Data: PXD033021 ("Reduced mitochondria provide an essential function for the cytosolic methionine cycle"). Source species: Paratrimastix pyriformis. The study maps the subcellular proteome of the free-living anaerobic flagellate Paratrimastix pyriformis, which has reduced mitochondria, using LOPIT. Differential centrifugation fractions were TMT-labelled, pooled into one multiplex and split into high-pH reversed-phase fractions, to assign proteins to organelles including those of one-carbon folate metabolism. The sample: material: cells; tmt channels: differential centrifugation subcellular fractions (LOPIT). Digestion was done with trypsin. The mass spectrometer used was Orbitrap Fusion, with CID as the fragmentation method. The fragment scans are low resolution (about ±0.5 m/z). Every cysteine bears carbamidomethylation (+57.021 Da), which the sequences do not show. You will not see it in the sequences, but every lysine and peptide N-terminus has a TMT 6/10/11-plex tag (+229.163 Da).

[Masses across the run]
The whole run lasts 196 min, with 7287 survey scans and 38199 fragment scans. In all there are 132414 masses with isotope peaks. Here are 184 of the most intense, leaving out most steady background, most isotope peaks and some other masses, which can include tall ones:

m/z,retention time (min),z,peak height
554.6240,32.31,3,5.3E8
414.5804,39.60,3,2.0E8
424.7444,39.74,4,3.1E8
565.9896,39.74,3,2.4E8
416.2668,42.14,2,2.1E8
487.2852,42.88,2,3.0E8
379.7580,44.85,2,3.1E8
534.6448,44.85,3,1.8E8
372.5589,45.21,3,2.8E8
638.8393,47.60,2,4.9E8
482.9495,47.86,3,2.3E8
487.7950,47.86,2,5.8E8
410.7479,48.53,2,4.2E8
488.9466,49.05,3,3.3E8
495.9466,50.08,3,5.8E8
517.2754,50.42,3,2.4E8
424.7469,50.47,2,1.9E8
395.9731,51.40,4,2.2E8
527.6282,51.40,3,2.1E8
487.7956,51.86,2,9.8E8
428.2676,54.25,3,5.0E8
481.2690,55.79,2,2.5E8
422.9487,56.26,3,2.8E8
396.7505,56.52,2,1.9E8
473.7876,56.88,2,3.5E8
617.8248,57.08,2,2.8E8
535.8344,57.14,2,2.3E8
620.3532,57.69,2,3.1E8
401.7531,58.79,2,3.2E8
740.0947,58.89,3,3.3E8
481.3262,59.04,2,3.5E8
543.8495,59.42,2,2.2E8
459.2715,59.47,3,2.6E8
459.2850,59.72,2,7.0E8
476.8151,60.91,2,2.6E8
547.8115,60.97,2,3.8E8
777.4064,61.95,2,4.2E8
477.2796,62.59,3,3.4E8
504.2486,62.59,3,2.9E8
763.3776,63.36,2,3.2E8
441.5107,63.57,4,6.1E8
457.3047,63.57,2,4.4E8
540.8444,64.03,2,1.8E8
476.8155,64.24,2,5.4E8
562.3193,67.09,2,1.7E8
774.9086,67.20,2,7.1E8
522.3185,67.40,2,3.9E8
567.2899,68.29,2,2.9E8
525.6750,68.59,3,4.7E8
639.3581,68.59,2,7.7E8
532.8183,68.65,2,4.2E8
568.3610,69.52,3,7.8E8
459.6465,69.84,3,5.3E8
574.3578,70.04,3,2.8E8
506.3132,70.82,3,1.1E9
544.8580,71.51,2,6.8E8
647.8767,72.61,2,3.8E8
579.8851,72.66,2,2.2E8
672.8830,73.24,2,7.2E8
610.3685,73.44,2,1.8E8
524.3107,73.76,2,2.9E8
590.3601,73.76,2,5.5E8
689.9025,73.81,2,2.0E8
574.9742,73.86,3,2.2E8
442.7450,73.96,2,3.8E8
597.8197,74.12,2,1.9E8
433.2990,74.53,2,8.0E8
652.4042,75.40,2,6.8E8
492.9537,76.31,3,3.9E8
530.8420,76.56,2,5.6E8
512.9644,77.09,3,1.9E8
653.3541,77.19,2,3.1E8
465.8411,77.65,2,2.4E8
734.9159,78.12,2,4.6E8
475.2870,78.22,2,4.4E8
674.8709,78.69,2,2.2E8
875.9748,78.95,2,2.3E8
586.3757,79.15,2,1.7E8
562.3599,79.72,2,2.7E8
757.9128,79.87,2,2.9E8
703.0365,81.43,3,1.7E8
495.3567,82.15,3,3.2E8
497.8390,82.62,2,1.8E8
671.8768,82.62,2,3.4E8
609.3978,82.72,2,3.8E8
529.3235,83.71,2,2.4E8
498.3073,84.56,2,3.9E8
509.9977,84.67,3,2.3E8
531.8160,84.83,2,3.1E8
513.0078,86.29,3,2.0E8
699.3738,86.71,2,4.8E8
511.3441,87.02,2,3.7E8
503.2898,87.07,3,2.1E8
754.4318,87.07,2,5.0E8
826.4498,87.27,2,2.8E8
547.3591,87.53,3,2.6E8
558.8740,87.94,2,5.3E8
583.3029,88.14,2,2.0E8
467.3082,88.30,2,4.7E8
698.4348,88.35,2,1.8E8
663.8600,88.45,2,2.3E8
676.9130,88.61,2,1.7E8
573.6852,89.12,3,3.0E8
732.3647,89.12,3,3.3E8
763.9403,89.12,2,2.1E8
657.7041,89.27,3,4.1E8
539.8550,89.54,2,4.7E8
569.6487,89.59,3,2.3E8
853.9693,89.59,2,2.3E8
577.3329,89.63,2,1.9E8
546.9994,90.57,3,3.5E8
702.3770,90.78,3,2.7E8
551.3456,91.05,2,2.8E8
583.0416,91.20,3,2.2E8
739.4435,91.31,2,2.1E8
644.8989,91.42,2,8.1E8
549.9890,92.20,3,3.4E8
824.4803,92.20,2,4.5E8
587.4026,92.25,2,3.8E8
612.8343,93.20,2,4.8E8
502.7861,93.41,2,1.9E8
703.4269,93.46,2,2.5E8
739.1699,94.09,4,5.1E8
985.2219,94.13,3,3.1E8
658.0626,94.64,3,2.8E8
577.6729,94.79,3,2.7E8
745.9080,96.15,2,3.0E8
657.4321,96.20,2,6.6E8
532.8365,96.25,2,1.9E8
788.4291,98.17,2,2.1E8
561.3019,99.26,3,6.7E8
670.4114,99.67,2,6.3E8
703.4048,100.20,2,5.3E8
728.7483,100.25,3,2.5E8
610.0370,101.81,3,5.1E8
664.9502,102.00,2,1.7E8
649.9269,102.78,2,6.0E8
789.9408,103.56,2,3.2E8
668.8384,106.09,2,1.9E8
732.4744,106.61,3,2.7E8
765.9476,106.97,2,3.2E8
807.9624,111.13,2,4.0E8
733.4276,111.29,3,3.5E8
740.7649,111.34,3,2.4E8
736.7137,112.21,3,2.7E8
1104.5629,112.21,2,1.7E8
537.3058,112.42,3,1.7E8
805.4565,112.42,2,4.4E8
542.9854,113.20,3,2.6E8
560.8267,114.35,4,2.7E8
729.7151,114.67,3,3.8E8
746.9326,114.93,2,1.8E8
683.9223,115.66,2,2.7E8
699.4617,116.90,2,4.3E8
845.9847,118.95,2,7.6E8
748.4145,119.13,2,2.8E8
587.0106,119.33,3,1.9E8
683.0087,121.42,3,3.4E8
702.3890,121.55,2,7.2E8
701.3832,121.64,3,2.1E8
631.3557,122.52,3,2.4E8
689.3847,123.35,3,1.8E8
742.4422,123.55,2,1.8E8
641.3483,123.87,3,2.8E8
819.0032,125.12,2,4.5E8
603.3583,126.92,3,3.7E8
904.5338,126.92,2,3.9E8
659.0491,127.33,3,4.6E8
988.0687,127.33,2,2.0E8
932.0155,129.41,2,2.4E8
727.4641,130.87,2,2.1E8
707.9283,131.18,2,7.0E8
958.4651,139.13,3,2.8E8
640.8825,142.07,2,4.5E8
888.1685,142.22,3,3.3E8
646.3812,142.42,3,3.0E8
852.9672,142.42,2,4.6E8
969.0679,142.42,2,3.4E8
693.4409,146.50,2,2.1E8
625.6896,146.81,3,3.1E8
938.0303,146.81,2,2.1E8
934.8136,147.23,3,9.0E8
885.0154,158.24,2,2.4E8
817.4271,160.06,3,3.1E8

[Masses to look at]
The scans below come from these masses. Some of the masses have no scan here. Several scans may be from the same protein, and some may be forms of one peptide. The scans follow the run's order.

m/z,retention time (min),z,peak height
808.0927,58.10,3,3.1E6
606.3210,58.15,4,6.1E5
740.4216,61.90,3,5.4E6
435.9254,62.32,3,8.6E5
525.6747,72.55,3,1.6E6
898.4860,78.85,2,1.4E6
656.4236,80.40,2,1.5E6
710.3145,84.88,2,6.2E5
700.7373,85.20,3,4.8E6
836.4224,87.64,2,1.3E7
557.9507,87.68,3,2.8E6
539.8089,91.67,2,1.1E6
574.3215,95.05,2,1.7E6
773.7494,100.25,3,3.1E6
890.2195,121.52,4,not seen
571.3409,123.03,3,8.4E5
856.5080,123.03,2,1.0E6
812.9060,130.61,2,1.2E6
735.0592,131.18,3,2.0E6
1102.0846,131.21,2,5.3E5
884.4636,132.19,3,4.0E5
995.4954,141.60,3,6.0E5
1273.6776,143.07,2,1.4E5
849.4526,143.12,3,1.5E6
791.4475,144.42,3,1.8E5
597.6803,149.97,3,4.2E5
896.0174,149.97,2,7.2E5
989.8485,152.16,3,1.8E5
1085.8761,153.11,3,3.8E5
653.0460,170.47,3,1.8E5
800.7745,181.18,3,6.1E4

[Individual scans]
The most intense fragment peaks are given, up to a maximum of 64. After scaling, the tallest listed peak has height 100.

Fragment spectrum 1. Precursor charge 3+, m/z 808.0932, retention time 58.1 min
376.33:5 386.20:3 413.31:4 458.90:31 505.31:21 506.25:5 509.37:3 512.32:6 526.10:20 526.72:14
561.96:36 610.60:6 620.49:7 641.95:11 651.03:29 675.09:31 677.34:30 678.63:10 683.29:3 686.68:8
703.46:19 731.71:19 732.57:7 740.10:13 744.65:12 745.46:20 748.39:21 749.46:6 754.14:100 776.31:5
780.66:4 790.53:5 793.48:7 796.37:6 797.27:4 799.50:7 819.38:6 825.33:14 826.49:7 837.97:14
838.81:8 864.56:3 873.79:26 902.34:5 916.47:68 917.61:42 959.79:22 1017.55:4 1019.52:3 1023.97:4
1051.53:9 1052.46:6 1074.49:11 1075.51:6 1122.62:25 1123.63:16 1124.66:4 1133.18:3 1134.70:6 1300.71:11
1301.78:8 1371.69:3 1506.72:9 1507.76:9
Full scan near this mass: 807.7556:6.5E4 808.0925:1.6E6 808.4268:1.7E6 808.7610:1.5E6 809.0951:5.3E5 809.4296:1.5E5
Annotation:
376.33  y1+
505.31  y2+
677.34  y4+
748.39  y5+
819.38  y6+
916.47  y7+
458.90  y7++
1017.55  y8+
509.37  y8++
1074.49  y9+
1300.71  y11+
651.03  y11++
1371.69  y12+
799.50  y14++
386.20  b1+
683.29  b4+
825.33  b6+
413.31  b6++
1051.53  b8+
526.72  b8++
1122.62  b9+
561.96  b9++
610.60  b10++
675.09  b11++
703.46  b12++
1506.72  b13+
754.14  b13++
837.97  b15++
873.79  b16++
959.79  b18++
1023.97  b19++
641.95  y11-H2O++
790.53  y14-H2O++
793.48  b14-H2O++
864.56  b16-H2O++
506.25  y2+ M+1
749.46  y5+ M+1
826.49  b6+ M+1
917.61  y7+ M+1
1052.46  b8+ M+1
1075.51  y9+ M+1
1123.63  b9+ M+1
1301.78  y11+ M+1
1507.76  b13+ M+1
Proposed peptide: RPAEAAPEAPEGTPAAGDEK 0.99
Source protein: Rna binding protein (PAPYR_7728, A0ABQ8UCA4)

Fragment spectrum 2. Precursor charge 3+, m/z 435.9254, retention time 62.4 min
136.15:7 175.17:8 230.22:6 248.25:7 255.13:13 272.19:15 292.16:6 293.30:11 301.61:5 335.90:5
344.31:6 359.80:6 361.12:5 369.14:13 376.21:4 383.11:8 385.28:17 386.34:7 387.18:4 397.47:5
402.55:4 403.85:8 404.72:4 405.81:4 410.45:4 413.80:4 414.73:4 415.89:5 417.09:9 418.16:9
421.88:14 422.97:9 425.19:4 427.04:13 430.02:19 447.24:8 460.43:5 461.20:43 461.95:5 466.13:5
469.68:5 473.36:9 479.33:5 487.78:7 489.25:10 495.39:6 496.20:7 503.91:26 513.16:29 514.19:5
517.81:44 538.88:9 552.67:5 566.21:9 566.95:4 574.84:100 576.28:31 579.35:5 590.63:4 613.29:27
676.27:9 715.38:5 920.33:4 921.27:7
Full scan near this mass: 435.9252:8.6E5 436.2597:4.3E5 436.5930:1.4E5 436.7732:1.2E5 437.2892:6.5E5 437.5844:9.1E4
Annotation:
175.17  y1+
272.19  y2+
385.28  y3+
513.16  y4+
676.27  y5+
920.33  y7+
517.81  b6++
566.21  b7++
255.13  y2-NH3+
613.29  b3-NH3+
461.20  b5++ or y7++
430.02  prec-H2O+++
136.15  Imm-Y
514.19  y4+ M+1
Proposed peptide: RPFYQIPR 0.99
Source protein: Serine/threonine-protein phosphatase (PAPYR_6423, A0ABQ8UJM1)

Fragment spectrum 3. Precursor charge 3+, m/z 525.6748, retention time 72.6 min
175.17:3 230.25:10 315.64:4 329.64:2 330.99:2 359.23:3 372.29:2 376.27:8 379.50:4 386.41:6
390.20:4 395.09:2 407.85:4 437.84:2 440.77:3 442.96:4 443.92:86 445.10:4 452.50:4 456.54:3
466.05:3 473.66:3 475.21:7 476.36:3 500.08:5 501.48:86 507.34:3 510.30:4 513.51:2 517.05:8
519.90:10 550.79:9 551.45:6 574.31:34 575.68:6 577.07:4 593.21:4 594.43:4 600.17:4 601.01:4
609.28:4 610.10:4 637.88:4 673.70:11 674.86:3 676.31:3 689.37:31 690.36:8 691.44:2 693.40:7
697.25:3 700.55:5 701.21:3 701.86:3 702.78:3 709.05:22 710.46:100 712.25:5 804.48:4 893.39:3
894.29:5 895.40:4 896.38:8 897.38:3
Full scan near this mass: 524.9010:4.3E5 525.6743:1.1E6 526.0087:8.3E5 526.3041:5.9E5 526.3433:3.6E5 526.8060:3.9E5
Annotation:
376.27  y1+
475.21  y2+
574.31  y3+
689.37  y4+
804.48  y5+
637.88  y7++
443.92  b4++
501.48  b5++
550.79  b6++
519.90  prec-H2O+++
476.36  y2+ M+1
690.36  y4+ M+1
Proposed peptide: AKLDDVVK 0.99
Source protein: 97 kDa heat shock protein (PAPYR_1497, A0ABQ8UTH8)

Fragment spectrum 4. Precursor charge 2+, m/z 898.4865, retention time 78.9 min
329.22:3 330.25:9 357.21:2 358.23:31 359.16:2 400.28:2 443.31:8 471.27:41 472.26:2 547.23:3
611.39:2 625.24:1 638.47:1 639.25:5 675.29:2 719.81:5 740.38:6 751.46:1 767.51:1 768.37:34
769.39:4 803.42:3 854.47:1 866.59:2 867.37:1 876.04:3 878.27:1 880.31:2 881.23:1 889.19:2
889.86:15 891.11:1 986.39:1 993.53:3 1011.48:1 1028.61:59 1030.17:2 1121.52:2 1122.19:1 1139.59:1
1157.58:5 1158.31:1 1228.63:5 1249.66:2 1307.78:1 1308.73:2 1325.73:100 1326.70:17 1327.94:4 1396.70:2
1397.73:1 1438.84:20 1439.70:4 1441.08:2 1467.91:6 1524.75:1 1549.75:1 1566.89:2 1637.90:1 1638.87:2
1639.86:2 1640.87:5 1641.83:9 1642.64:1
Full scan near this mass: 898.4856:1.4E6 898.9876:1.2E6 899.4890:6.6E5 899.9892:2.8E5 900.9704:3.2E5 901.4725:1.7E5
Annotation: no ion series assigned
Proposed peptide: no reliable match

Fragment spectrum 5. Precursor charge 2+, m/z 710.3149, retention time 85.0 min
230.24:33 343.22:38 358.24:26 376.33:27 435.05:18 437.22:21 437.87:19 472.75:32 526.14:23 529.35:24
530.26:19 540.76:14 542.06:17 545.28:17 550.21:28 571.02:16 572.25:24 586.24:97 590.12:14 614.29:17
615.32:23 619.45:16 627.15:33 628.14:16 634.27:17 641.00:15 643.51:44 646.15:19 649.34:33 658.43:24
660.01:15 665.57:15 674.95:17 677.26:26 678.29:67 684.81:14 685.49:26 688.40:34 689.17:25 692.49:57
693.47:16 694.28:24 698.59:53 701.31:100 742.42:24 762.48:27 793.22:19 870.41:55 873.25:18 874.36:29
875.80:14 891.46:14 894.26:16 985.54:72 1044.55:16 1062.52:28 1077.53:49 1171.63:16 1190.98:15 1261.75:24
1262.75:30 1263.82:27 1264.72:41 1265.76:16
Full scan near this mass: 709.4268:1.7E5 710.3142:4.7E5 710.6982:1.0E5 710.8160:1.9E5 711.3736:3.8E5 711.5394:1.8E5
Annotation:
435.05  y3+
550.21  y4+
678.29  y6+
793.22  y7+
894.26  y8+
1062.52  y10+
358.24  b2+
742.42  b6+
870.41  b8+
985.54  b9+
1171.63  b10+
437.22  b3-H2O+
701.31  prec-H2O++
Proposed peptide: GAPATDGADWDD 0.99
Source protein: WASH complex subunit 1 (PAPYR_2012, A0ABQ8UQK8)

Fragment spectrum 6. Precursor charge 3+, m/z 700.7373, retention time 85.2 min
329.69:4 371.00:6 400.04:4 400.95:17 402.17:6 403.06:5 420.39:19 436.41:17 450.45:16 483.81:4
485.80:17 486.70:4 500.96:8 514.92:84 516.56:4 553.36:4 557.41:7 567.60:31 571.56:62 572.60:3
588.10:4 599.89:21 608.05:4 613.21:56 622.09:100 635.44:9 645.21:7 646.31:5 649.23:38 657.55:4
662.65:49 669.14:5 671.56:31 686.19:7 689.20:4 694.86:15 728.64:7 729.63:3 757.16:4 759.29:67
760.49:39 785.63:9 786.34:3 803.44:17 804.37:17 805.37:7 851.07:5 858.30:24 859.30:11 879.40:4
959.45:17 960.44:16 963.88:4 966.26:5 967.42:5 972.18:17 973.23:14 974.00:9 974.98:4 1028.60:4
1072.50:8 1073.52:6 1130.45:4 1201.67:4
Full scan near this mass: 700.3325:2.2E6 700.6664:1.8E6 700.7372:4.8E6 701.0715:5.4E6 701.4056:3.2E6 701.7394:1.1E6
Annotation:
400.04  y4+
588.10  y6+
645.21  y7+
759.29  y9+
858.30  y10+
959.45  y11+
1072.50  y12+
1201.67  y13+
400.95  b3++
450.45  b4++
1028.60  b5+
514.92  b5++
571.56  b6++
622.09  b7++
671.56  b8++
728.64  b10++
785.63  b12++
851.07  b13++
879.40  b14++
662.65  b8-H2O++
694.86  prec-H2O+++
760.49  y9+ M+1
859.30  y10+ M+1
1073.52  y12+ M+1
Proposed peptide: KVNVELTVGGGGMGPAR 0.99
Source protein: Rna binding protein (PAPYR_7728, A0ABQ8UCA4)

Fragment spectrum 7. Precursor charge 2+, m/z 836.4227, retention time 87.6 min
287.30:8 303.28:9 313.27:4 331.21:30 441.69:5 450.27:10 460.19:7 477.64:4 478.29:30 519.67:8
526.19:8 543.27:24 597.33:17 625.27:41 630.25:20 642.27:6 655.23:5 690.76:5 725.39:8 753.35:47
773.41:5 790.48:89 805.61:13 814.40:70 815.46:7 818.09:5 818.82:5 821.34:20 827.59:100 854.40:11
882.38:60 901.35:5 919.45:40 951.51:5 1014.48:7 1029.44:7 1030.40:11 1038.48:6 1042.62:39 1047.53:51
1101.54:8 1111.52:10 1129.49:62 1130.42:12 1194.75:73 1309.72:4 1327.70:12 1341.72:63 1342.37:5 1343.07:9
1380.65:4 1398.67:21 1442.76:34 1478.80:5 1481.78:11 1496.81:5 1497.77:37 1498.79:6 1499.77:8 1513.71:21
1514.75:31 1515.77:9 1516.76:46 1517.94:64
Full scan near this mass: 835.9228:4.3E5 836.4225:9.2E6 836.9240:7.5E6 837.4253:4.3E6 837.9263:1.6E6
Annotation:
543.27  y5+
630.25  y6+
790.48  y7+
919.45  y8+
1047.53  y9+
1194.75  y10+
1341.72  y11+
331.21  b1+
478.29  b2+
625.27  b3+
753.35  b4+
882.38  b5+
1042.62  b6+
1129.49  b7+
1327.70  b9+
1398.67  b10+
1497.77  b11+
526.19  y5-NH3+
773.41  y7-NH3+
901.35  y8-H2O+
1029.44  y9-H2O+
1030.40  y9-NH3+
1111.52  b7-H2O+
1309.72  b9-H2O+
1380.65  b10-H2O+
303.28  a1+
450.27  a2+
597.33  a3+
725.39  a4+
854.40  a5+
1014.48  a6+
1101.54  a7+
827.59  prec-H2O++
1130.42  b7+ M+1
1498.79  b11+ M+1
Proposed peptide: TFFQECSPTAVR 0.99
Source protein: Rna binding protein (PAPYR_7728, A0ABQ8UCA4)

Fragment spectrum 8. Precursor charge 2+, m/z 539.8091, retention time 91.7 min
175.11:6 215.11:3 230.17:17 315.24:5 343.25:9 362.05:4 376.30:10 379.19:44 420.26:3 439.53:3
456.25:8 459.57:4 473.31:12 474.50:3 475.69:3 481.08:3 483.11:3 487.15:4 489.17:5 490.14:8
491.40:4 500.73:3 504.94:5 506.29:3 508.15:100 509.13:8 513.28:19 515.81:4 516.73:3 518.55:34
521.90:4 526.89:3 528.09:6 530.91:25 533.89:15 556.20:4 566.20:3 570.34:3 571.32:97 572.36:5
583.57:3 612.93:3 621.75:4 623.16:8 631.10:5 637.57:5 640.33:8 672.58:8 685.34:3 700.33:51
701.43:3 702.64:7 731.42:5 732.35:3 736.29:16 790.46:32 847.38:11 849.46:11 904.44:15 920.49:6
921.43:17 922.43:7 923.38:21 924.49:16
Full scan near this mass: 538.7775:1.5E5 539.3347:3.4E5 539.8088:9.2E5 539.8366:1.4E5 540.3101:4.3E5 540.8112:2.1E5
Annotation:
175.11  y1+
379.19  y3+
508.15  y4+
623.16  y5+
736.29  y6+
343.25  b1+
456.25  b2+
571.32  b3+
700.33  b4+
847.38  b5+
904.44  b6+
215.11  y2-NH3+
490.14  y4-H2O+
315.24  a1+
530.91  prec-H2O++
509.13  y4+ M+1
572.36  b3+ M+1
701.43  b4+ M+1
Proposed peptide: IIDEFGR 0.50 / LLDEFGR 0.50
These differ only by I and L, which have the same mass.
Source protein: Glycoside hydrolase (PAPYR_1155, A0ABQ8US91)

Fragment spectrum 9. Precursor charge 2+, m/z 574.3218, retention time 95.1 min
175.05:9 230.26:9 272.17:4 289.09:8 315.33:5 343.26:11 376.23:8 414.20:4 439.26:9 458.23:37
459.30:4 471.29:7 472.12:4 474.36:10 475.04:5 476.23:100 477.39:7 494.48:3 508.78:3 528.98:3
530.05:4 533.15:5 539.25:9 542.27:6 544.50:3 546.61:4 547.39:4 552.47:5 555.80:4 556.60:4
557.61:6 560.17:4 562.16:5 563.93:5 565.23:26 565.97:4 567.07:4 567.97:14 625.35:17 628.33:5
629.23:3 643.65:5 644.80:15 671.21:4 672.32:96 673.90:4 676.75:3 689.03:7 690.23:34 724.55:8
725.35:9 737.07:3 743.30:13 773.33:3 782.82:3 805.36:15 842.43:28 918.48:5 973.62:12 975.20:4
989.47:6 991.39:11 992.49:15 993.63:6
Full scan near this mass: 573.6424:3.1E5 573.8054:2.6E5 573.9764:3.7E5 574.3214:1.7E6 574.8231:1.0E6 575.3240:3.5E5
Annotation:
175.05  y1+
476.23  y4+
690.23  y6+
805.36  y7+
343.26  b1+
458.23  b2+
672.32  b4+
743.30  b5+
842.43  b6+
973.62  b7+
289.09  y2-NH3+
539.25  b3-H2O+
725.35  b5-H2O+
315.33  a1+
565.23  prec-H2O++
459.30  b2+ M+1
477.39  y4+ M+1
Proposed peptide: LDVDAVMR 0.99
Source protein: SSS sodium solute transporter (PAPYR_6955, A0ABQ8UI54)

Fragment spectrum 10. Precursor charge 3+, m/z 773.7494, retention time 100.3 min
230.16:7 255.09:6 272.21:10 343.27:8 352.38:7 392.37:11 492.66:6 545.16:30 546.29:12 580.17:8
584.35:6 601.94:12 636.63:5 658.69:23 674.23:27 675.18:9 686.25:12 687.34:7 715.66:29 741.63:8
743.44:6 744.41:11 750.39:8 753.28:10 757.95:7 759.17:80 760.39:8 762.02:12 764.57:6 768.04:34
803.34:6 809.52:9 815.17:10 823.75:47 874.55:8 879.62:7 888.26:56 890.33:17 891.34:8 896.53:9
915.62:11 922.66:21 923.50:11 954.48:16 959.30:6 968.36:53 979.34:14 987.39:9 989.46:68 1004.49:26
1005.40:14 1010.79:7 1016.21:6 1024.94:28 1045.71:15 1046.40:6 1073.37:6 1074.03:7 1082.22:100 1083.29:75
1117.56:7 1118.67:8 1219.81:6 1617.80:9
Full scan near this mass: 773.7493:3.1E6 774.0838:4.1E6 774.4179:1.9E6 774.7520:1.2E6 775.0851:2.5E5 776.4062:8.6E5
Annotation:
272.21  y2+
545.16  y4+
674.23  y5+
803.34  y6+
890.33  y7+
1004.49  y8+
1117.56  y9+
915.62  y16++
989.46  y17++
343.27  b1+
352.38  b4++
601.94  b9++
658.69  b10++
715.66  b11++
759.17  b12++
823.75  b13++
888.26  b14++
968.36  b15++
1024.94  b16++
255.09  y2-NH3+
987.39  y8-NH3+
686.25  b4-NH3+
896.53  b6-NH3+
750.39  b12-NH3++ or b12-H2O++
768.04  prec-H2O+++
546.29  y4+ M+1
675.18  y5+ M+1
687.34  b4-NH3+ M+1
891.34  y7+ M+1
1005.40  y8+ M+1
Proposed peptide: IFGRPLSTTLNSEECIPR 0.99
Source protein: 97 kDa heat shock protein (PAPYR_1497, A0ABQ8UTH8)

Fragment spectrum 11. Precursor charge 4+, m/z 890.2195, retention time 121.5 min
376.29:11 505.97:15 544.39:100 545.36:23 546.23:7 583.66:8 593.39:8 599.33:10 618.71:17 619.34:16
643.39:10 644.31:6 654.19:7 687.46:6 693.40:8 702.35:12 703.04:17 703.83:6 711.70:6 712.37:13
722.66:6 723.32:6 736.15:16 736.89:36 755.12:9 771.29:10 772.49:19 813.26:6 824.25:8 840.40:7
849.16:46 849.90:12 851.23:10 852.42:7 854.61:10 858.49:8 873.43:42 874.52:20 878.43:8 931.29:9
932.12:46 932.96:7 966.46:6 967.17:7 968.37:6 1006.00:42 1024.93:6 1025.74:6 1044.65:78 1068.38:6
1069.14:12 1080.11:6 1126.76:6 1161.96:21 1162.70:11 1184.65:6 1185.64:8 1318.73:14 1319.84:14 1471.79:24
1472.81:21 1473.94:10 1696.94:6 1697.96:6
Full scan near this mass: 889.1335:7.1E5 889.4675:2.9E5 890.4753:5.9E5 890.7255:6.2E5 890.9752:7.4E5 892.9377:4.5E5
Annotation:
376.29  y1+
544.39  y3+
643.39  y4+
771.29  y6+
505.97  y9++
619.34  y11++
712.37  y13++
931.29  y18++
967.17  y19++
873.43  b7+
1184.65  b10+
1696.94  b16+
849.16  b16++
1024.93  b20++
1161.96  b23++
1471.79  b13+ or y30++
545.36  y3+ M+1
874.52  b7+ M+1
1697.96  b16+ M+1
Proposed peptide: AEEGTGVPTLSEAPGAPAALSDAPEPAAGAVPAK 0.90
Source protein: Protein BTN (PAPYR_10289, A0ABQ8U6B4)

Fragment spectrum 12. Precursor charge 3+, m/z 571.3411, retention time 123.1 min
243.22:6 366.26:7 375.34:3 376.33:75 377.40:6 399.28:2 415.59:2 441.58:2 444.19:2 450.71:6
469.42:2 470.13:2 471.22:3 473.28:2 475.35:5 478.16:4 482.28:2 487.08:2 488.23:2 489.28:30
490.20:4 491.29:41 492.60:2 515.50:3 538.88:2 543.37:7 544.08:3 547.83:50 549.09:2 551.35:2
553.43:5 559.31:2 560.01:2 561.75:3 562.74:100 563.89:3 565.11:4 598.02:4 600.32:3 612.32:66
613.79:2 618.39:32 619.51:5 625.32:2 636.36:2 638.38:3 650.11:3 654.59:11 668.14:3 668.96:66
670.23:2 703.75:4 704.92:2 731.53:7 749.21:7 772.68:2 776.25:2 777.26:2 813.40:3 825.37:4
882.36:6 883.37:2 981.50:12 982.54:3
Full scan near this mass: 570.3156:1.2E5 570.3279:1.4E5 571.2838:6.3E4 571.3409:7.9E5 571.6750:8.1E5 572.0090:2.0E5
Annotation:
376.33  y1+
489.28  y2+
618.39  y3+
731.53  y4+
625.32  b3+
825.37  b5+
882.36  b6+
981.50  b7+
491.29  b7++
547.83  b8++
612.32  b9++
668.96  b10++
377.40  y1+ M+1
490.20  y2+ M+1
619.51  y3+ M+1
883.37  b6+ M+1
982.54  b7+ M+1
Proposed peptide: MYTTVGVLELK 0.99
Source protein: 97 kDa heat shock protein (PAPYR_1497, A0ABQ8UTH8)

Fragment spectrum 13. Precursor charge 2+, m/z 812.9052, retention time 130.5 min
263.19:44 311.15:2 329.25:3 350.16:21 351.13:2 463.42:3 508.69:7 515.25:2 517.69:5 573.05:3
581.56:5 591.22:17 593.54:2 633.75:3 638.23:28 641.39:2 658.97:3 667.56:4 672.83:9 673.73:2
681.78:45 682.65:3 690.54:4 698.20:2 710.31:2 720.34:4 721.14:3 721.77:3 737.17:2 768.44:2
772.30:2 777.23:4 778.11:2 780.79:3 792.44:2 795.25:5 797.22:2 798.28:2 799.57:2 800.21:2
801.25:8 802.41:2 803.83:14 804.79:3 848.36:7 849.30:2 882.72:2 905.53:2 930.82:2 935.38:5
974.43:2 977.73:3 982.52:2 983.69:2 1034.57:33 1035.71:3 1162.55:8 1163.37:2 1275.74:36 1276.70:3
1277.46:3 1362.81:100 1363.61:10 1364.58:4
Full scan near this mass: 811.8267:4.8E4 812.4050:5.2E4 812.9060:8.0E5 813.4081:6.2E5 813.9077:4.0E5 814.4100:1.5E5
Annotation:
263.19  y2+
350.16  y3+
463.42  y4+
591.22  y5+
690.54  y6+
720.34  b4+
848.36  b5+
935.38  b6+
1034.57  b7+
1162.55  b8+
1275.74  b9+
1362.81  b10+
803.83  prec-H2O++
351.13  y3+ M+1
849.30  b5+ M+1
1035.71  b7+ M+1
1163.37  b8+ M+1
1276.70  b9+ M+1
Proposed peptide: GCCLQSVQLSPF 0.99
Source protein: 97 kDa heat shock protein (PAPYR_1497, A0ABQ8UTH8)

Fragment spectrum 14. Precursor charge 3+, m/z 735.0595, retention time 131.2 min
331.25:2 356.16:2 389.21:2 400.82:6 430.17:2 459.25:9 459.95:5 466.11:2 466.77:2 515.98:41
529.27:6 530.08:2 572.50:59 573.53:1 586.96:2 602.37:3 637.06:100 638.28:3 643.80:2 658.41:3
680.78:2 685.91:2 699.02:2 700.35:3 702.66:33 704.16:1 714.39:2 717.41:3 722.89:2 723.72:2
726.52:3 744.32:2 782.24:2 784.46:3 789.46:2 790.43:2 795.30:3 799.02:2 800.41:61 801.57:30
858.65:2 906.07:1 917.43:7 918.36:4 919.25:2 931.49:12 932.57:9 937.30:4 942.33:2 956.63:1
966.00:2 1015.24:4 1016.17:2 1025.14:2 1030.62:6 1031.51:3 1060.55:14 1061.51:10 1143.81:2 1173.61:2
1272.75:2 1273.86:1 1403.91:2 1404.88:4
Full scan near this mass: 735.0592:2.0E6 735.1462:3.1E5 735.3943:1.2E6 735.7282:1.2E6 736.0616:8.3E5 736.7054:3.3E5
Annotation:
602.37  y6+
800.41  y8+
400.82  y8++
931.49  y9+
1060.55  y10+
1173.61  y11+
529.27  b3+
789.46  b5+
917.43  b6+
459.25  b6++
1030.62  b7+
515.98  b7++
572.50  b8++
1272.75  b9+
637.06  b9++
1403.91  b10+
702.66  b10++
1015.24  b17++
530.08  b3+ M+1
918.36  b6+ M+1
1031.51  b7+ M+1
1061.51  y10+ M+1
1273.86  b9+ M+1
Proposed peptide: EVAPYQLIEMPTGDVGVR 0.99
Source protein: 97 kDa heat shock protein (PAPYR_1497, A0ABQ8UTH8)

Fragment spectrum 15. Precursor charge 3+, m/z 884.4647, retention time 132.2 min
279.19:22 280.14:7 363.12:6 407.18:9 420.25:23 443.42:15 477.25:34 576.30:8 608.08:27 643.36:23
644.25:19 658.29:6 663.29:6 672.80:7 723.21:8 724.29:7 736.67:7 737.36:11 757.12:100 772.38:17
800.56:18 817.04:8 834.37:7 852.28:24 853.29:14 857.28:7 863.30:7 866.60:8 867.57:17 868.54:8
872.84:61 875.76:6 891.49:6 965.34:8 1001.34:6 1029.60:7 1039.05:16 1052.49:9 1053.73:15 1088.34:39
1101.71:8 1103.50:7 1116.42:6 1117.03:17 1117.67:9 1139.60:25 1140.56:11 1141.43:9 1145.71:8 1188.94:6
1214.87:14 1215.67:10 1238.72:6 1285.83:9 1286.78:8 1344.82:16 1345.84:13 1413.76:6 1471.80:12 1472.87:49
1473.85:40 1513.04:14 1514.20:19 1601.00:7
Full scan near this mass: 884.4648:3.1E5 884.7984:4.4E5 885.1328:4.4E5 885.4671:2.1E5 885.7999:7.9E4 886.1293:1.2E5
Annotation:
363.12  y3+
420.25  y4+
477.25  y5+
576.30  y6+
723.21  y7+
852.28  y8+
1052.49  y10+
1139.60  y11+
1238.72  y12+
772.38  b6+
443.42  b7++
1101.71  b9+
1214.87  b10+
608.08  b10++
1285.83  b11+
643.36  b11++
1413.76  b12+
1513.04  b13+
757.12  b13++
800.56  b14++
1088.34  b19++
1117.03  b20++
1188.94  b22++
834.37  y8-H2O+
867.57  b7-H2O+
891.49  b16-H2O++
1029.60  b18-H2O++
965.34  b17++ or y9+
853.29  y8+ M+1
868.54  b7-H2O+ M+1
1140.56  y11+ M+1
1215.67  b10+ M+1
1286.78  b11+ M+1
Proposed peptide: ALTEAGITDIAQVSSLEM[Oxidation]VGGSTR 0.99
Source protein: 97 kDa heat shock protein (PAPYR_1497, A0ABQ8UTH8)

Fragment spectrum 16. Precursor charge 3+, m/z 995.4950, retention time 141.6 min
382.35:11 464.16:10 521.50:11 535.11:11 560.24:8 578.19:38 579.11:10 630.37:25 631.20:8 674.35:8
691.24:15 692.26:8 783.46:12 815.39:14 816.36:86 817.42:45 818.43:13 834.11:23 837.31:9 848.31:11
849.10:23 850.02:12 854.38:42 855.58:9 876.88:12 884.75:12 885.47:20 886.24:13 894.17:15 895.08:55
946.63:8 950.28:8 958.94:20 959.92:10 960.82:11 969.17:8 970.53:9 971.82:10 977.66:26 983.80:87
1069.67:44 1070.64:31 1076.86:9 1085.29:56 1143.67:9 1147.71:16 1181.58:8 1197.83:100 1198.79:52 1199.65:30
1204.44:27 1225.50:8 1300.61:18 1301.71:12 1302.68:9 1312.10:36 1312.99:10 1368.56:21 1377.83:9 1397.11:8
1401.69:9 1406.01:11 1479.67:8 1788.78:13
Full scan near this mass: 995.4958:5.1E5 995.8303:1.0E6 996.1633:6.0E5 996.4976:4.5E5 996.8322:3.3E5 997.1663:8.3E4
Annotation:
464.16  y4+
578.19  y5+
691.24  y6+
854.38  y7+
983.80  y8+
1300.61  y11+
1401.69  y12+
1085.29  y20++
630.37  b4+
816.36  b5+
970.53  b7+
1069.67  b8+
1197.83  b9+
1147.71  b19++
1204.44  b20++
1312.10  b22++
1406.01  b24++
560.24  y5-H2O+
674.35  y6-NH3+
1181.58  y10-H2O+
950.28  y17-NH3++
382.35  b2-H2O+
783.46  b13-H2O++
834.11  b14-H2O++
884.75  b15-H2O++
885.47  y16-H2O++ or a6+
579.11  y5+ M+1
631.20  b4+ M+1
692.26  y6+ M+1
817.42  b5+ M+1
1070.64  b8+ M+1
1198.79  b9+ M+1
1301.71  y11+ M+1
Proposed peptide: LGVMWPGVQPTSTTTDTEYLNTMGR 0.99
Source protein: Glycoside hydrolase (PAPYR_1155, A0ABQ8US91)

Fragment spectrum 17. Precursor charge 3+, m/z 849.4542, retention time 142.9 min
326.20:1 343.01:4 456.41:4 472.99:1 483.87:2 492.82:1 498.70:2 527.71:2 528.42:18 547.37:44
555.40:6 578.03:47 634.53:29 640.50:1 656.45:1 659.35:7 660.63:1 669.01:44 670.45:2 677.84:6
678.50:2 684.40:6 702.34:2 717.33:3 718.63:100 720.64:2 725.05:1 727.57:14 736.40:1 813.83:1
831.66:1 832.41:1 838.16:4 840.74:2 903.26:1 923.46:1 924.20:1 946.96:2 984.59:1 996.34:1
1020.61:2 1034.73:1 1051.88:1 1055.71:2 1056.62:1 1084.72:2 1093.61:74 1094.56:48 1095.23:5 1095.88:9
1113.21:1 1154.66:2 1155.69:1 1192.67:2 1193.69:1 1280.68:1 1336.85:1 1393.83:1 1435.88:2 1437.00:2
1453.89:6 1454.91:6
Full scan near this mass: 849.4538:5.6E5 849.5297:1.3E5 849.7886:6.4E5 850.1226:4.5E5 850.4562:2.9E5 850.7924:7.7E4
Annotation:
1093.61  y9+
547.37  y9++
659.35  b4+
1055.71  b8+
528.42  b8++
1154.66  b9+
578.03  b9++
634.53  b10++
677.84  b11++
1453.89  b12+
727.57  b12++
669.01  b11-H2O++
1435.88  b12-H2O+
718.63  b12-H2O++
1056.62  b8+ M+1
1094.56  y9+ M+1
1155.69  b9+ M+1
1437.00  b12-H2O+ M+1
1454.91  b12+ M+1
Proposed peptide: DVSQPLDAVISVPPYFTNAQR 0.99
Source protein: 97 kDa heat shock protein (PAPYR_1497, A0ABQ8UTH8)

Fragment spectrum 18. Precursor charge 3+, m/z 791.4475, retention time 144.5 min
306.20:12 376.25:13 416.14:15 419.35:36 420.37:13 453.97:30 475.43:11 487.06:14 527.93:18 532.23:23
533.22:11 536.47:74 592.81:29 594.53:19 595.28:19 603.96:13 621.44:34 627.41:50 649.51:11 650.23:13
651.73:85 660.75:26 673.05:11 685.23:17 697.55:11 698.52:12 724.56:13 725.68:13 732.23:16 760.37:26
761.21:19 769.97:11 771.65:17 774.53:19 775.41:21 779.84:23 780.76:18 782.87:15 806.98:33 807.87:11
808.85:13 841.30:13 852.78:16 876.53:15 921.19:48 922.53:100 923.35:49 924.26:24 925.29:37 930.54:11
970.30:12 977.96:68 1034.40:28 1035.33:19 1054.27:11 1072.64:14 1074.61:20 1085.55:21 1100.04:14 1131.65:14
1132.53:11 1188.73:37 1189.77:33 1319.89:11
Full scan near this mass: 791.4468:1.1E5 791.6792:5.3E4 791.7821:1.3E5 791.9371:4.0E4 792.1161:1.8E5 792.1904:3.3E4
Annotation:
306.20  y2+
419.35  y3+
532.23  y4+
760.37  y6+
1074.61  y9+
1131.65  y10+
1188.73  y11+
651.73  y12++
774.53  y14++
627.41  b4+
724.56  b5+
536.47  b8++
621.44  b10++
650.23  b11++
806.98  b14++
921.19  b16++
977.96  b17++
1034.40  b18++
1100.04  b19++
420.37  y3+ M+1
533.22  y4+ M+1
1132.53  y10+ M+1
1189.77  y11+ M+1
Proposed peptide: VVAQPTVM[Oxidation]IGGSNIDLLLMR 0.99
Source protein: 97 kDa heat shock protein (PAPYR_1497, A0ABQ8UTH8)

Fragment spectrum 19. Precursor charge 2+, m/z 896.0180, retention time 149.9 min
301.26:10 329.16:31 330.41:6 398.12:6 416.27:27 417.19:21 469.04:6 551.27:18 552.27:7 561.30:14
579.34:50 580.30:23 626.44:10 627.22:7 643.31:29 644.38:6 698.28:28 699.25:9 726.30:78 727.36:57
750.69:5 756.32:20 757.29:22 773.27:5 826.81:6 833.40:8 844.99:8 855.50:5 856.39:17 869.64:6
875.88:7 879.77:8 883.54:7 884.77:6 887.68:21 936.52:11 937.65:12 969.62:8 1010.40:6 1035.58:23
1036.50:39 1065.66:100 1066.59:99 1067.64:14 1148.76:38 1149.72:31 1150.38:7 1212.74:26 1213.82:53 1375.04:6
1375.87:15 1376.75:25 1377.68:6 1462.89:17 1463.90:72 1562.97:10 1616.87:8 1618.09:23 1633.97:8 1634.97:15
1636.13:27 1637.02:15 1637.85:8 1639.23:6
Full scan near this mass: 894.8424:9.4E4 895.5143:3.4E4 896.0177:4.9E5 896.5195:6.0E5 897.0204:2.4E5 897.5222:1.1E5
Annotation:
643.31  y5+
756.32  y6+
855.50  y7+
1065.66  y9+
1212.74  y10+
1375.87  y11+
1462.89  y12+
329.16  b1+
416.27  b2+
579.34  b3+
726.30  b4+
936.52  b6+
1035.58  b7+
1148.76  b8+
1616.87  b12+
398.12  b2-H2O+
561.30  b3-H2O+
301.26  a1+
551.27  a3+
698.28  a4+
580.30  b3+ M+1
644.38  y5+ M+1
1149.72  b8+ M+1
Proposed peptide: VSYFPLVLPEIER 0.99
Source protein: Autophagy protein 5 (PAPYR_3143, A0ABQ8UMW9)

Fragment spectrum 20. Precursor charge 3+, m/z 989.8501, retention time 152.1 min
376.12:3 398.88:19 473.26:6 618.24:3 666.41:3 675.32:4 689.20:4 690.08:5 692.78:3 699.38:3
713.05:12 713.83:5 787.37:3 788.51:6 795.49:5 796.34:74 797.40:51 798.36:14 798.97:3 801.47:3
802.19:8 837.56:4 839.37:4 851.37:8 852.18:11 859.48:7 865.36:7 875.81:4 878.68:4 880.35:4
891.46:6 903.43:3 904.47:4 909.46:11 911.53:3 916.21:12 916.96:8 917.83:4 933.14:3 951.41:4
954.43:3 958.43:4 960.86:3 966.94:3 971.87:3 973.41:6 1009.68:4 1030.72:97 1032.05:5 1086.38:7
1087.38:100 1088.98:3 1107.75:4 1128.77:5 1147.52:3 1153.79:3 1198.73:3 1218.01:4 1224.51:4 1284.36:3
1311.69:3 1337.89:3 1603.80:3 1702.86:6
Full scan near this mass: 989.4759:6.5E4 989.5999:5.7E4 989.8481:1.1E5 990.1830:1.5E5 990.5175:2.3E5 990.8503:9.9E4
Annotation:
376.12  y1+
473.26  y2+
699.38  y4+
796.34  y5+
398.88  y5++
909.46  y6+
958.43  y14++
951.41  b6+
851.37  b12++
916.21  b13++
891.46  y6-H2O+
Proposed peptide: FQDAFITEEYEVEEVIPPEPK 0.90
Source protein: 97 kDa heat shock protein (PAPYR_1497, A0ABQ8UTH8)

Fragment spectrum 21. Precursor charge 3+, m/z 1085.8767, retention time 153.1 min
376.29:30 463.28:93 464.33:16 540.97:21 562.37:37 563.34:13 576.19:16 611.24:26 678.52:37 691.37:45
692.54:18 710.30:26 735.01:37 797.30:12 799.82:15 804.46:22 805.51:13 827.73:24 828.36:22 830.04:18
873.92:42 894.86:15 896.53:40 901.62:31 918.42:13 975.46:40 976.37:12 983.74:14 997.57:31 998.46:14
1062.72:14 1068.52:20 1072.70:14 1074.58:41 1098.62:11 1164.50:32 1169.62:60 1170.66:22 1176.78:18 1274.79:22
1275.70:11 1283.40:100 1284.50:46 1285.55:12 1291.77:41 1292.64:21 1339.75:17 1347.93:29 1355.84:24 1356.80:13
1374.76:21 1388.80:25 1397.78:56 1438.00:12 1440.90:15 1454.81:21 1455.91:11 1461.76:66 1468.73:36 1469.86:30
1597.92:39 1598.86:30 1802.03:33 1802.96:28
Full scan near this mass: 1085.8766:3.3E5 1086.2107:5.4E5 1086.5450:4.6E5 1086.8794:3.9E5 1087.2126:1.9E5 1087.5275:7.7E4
Annotation:
376.29  y1+
463.28  y2+
562.37  y3+
691.37  y4+
804.46  y5+
918.42  y6+
975.46  y7+
1176.78  y9+
1291.77  y10+
1454.81  y11+
830.04  y13++
894.86  y14++
896.53  b5+
997.57  b6+
1098.62  b7+
678.52  b10++
1468.73  b11+
735.01  b11++
1597.92  b12+
799.82  b12++
827.73  b13++
1802.03  b14+
901.62  b14++
1283.40  b21++
1347.93  b22++
1440.90  b24++
1169.62  b8+ or b19++
464.33  y2+ M+1
563.34  y3+ M+1
692.54  y4+ M+1
805.51  y5+ M+1
976.37  y7+ M+1
998.46  b6+ M+1
1292.64  y10+ M+1
1455.91  y11+ M+1
1469.86  b11+ M+1
1598.86  b12+ M+1
1802.96  b14+ M+1
Proposed peptide: YFQDLTTADALEGFYDSNGNLEVSK 0.99
Source protein: Glycoside hydrolase (PAPYR_1155, A0ABQ8US91)

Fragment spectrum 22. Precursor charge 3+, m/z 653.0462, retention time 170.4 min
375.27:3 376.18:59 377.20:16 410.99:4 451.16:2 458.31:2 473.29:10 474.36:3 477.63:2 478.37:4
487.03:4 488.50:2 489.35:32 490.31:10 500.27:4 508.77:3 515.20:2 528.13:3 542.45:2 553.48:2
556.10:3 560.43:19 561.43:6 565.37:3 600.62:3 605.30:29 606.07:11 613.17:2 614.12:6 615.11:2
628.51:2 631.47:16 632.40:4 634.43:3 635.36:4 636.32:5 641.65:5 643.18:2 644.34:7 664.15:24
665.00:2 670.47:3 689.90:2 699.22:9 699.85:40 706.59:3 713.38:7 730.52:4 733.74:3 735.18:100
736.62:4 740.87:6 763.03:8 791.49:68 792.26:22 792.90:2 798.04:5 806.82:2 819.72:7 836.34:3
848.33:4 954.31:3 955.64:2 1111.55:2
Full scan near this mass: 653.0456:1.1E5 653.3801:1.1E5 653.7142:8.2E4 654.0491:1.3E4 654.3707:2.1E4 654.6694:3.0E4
Annotation:
376.18  y1+
489.35  y2+
560.43  y3+
631.47  y4+
730.52  y5+
605.30  b3+
664.15  b9++
699.85  b10++
735.18  b11++
458.31  b2-H2O+
490.31  y2+ M+1
561.43  y3+ M+1
632.40  y4+ M+1
Proposed peptide: FVEYWSSVVAALK 0.99
Source protein: Glycoside hydrolase (PAPYR_1155, A0ABQ8US91)

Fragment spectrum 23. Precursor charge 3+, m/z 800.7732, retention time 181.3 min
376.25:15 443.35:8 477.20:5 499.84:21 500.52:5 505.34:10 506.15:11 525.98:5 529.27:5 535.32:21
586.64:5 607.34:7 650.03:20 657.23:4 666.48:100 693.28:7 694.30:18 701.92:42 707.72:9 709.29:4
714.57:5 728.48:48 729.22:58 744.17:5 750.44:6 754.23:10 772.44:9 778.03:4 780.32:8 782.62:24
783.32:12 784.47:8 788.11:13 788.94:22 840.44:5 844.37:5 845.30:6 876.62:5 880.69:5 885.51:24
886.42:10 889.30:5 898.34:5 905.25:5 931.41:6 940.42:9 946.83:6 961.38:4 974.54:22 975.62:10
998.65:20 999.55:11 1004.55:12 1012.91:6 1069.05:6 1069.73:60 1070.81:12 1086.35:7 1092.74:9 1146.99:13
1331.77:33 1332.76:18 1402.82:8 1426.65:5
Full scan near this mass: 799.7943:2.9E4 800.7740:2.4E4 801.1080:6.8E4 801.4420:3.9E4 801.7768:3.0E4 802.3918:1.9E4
Annotation:
974.54  y8+
1331.77  y11+
666.48  y11++
1402.82  y12+
701.92  y12++
772.44  b5+
885.51  b6+
443.35  b6++
998.65  b7+
499.84  b7++
1069.73  b8+
535.32  y9-H2O++ or b8++
886.42  b6+ M+1
975.62  y8+ M+1
999.55  b7+ M+1
1070.81  b8+ M+1
1332.76  y11+ M+1
Proposed peptide: QDLEGLIAPM[Oxidation]LPELEALFR 0.90
Source protein: 97 kDa heat shock protein (PAPYR_1497, A0ABQ8UTH8)

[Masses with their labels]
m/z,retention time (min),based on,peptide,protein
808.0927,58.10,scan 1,RPAEAAPEAPEGTPAAGDEK,Rna binding protein (A0ABQ8UCA4)
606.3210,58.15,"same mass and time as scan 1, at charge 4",RPAEAAPEAPEGTPAAGDEK,Rna binding protein (A0ABQ8UCA4)
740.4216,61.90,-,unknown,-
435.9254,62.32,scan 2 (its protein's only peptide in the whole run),RPFYQIPR,Serine/threonine-protein phosphatase (A0ABQ8UJM1) (rests on one peptide)
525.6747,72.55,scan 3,AKLDDVVK,97 kDa heat shock protein (A0ABQ8UTH8)
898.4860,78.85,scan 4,unknown,-
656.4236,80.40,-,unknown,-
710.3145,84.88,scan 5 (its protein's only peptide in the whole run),GAPATDGADWDD,WASH complex subunit 1 (A0ABQ8UQK8) (rests on one peptide)
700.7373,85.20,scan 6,KVNVELTVGGGGMGPAR,Rna binding protein (A0ABQ8UCA4)
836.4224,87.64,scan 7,TFFQECSPTAVR,Rna binding protein (A0ABQ8UCA4)
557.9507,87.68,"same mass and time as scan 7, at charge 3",TFFQECSPTAVR,Rna binding protein (A0ABQ8UCA4)
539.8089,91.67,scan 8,IIDEFGR (I or L uncertain),Glycoside hydrolase (A0ABQ8US91)
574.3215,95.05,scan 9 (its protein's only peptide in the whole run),LDVDAVMR,SSS sodium solute transporter (A0ABQ8UI54) (rests on one peptide)
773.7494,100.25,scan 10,IFGRPLSTTLNSEECIPR,97 kDa heat shock protein (A0ABQ8UTH8)
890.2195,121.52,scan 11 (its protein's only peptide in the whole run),AEEGTGVPTLSEAPGAPAALSDAPEPAAGAVPAK,Protein BTN (A0ABQ8U6B4) (rests on one peptide)
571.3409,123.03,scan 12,MYTTVGVLELK,97 kDa heat shock protein (A0ABQ8UTH8)
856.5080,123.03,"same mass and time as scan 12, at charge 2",MYTTVGVLELK,97 kDa heat shock protein (A0ABQ8UTH8)
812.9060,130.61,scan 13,GCCLQSVQLSPF,97 kDa heat shock protein (A0ABQ8UTH8)
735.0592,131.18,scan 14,EVAPYQLIEMPTGDVGVR,97 kDa heat shock protein (A0ABQ8UTH8)
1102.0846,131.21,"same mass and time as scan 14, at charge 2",EVAPYQLIEMPTGDVGVR,97 kDa heat shock protein (A0ABQ8UTH8)
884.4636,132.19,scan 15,ALTEAGITDIAQVSSLEM[Oxidation]VGGSTR,97 kDa heat shock protein (A0ABQ8UTH8)
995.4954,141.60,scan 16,LGVMWPGVQPTSTTTDTEYLNTMGR,Glycoside hydrolase (A0ABQ8US91)
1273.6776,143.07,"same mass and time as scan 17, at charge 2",DVSQPLDAVISVPPYFTNAQR,97 kDa heat shock protein (A0ABQ8UTH8)
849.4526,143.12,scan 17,DVSQPLDAVISVPPYFTNAQR,97 kDa heat shock protein (A0ABQ8UTH8)
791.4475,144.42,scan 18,VVAQPTVM[Oxidation]IGGSNIDLLLMR,97 kDa heat shock protein (A0ABQ8UTH8)
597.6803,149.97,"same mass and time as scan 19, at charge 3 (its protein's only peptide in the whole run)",VSYFPLVLPEIER,Autophagy protein 5 (A0ABQ8UMW9) (rests on one peptide)
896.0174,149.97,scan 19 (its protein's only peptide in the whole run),VSYFPLVLPEIER,Autophagy protein 5 (A0ABQ8UMW9) (rests on one peptide)
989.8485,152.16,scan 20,FQDAFITEEYEVEEVIPPEPK,97 kDa heat shock protein (A0ABQ8UTH8)
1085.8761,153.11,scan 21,YFQDLTTADALEGFYDSNGNLEVSK,Glycoside hydrolase (A0ABQ8US91)
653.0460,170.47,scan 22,FVEYWSSVVAALK,Glycoside hydrolase (A0ABQ8US91)
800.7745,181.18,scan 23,QDLEGLIAPM[Oxidation]LPELEALFR,97 kDa heat shock protein (A0ABQ8UTH8)

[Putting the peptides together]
- Scans 1, 6 and 7: 3 peptides of Rna binding protein (PAPYR_7728, A0ABQ8UCA4). These scans cover residues 6-25, 70-81 and 120-136 of its 328 residues.
- Scans 3, 10, 12, 13, 14, 15, 17, 18, 20 and 23: 10 peptides of 97 kDa heat shock protein (PAPYR_1497, A0ABQ8UTH8). These scans cover residues 96-113, 149-169, 220-230, 236-255, 316-334, 336-359, 370-399, 513-533 and 821-828 of its 964 residues.
- Scans 8, 16, 21 and 22: 4 peptides of Glycoside hydrolase (PAPYR_1155, A0ABQ8US91). These scans cover residues 29-35, 82-106, 203-215 and 383-407 of its 509 residues.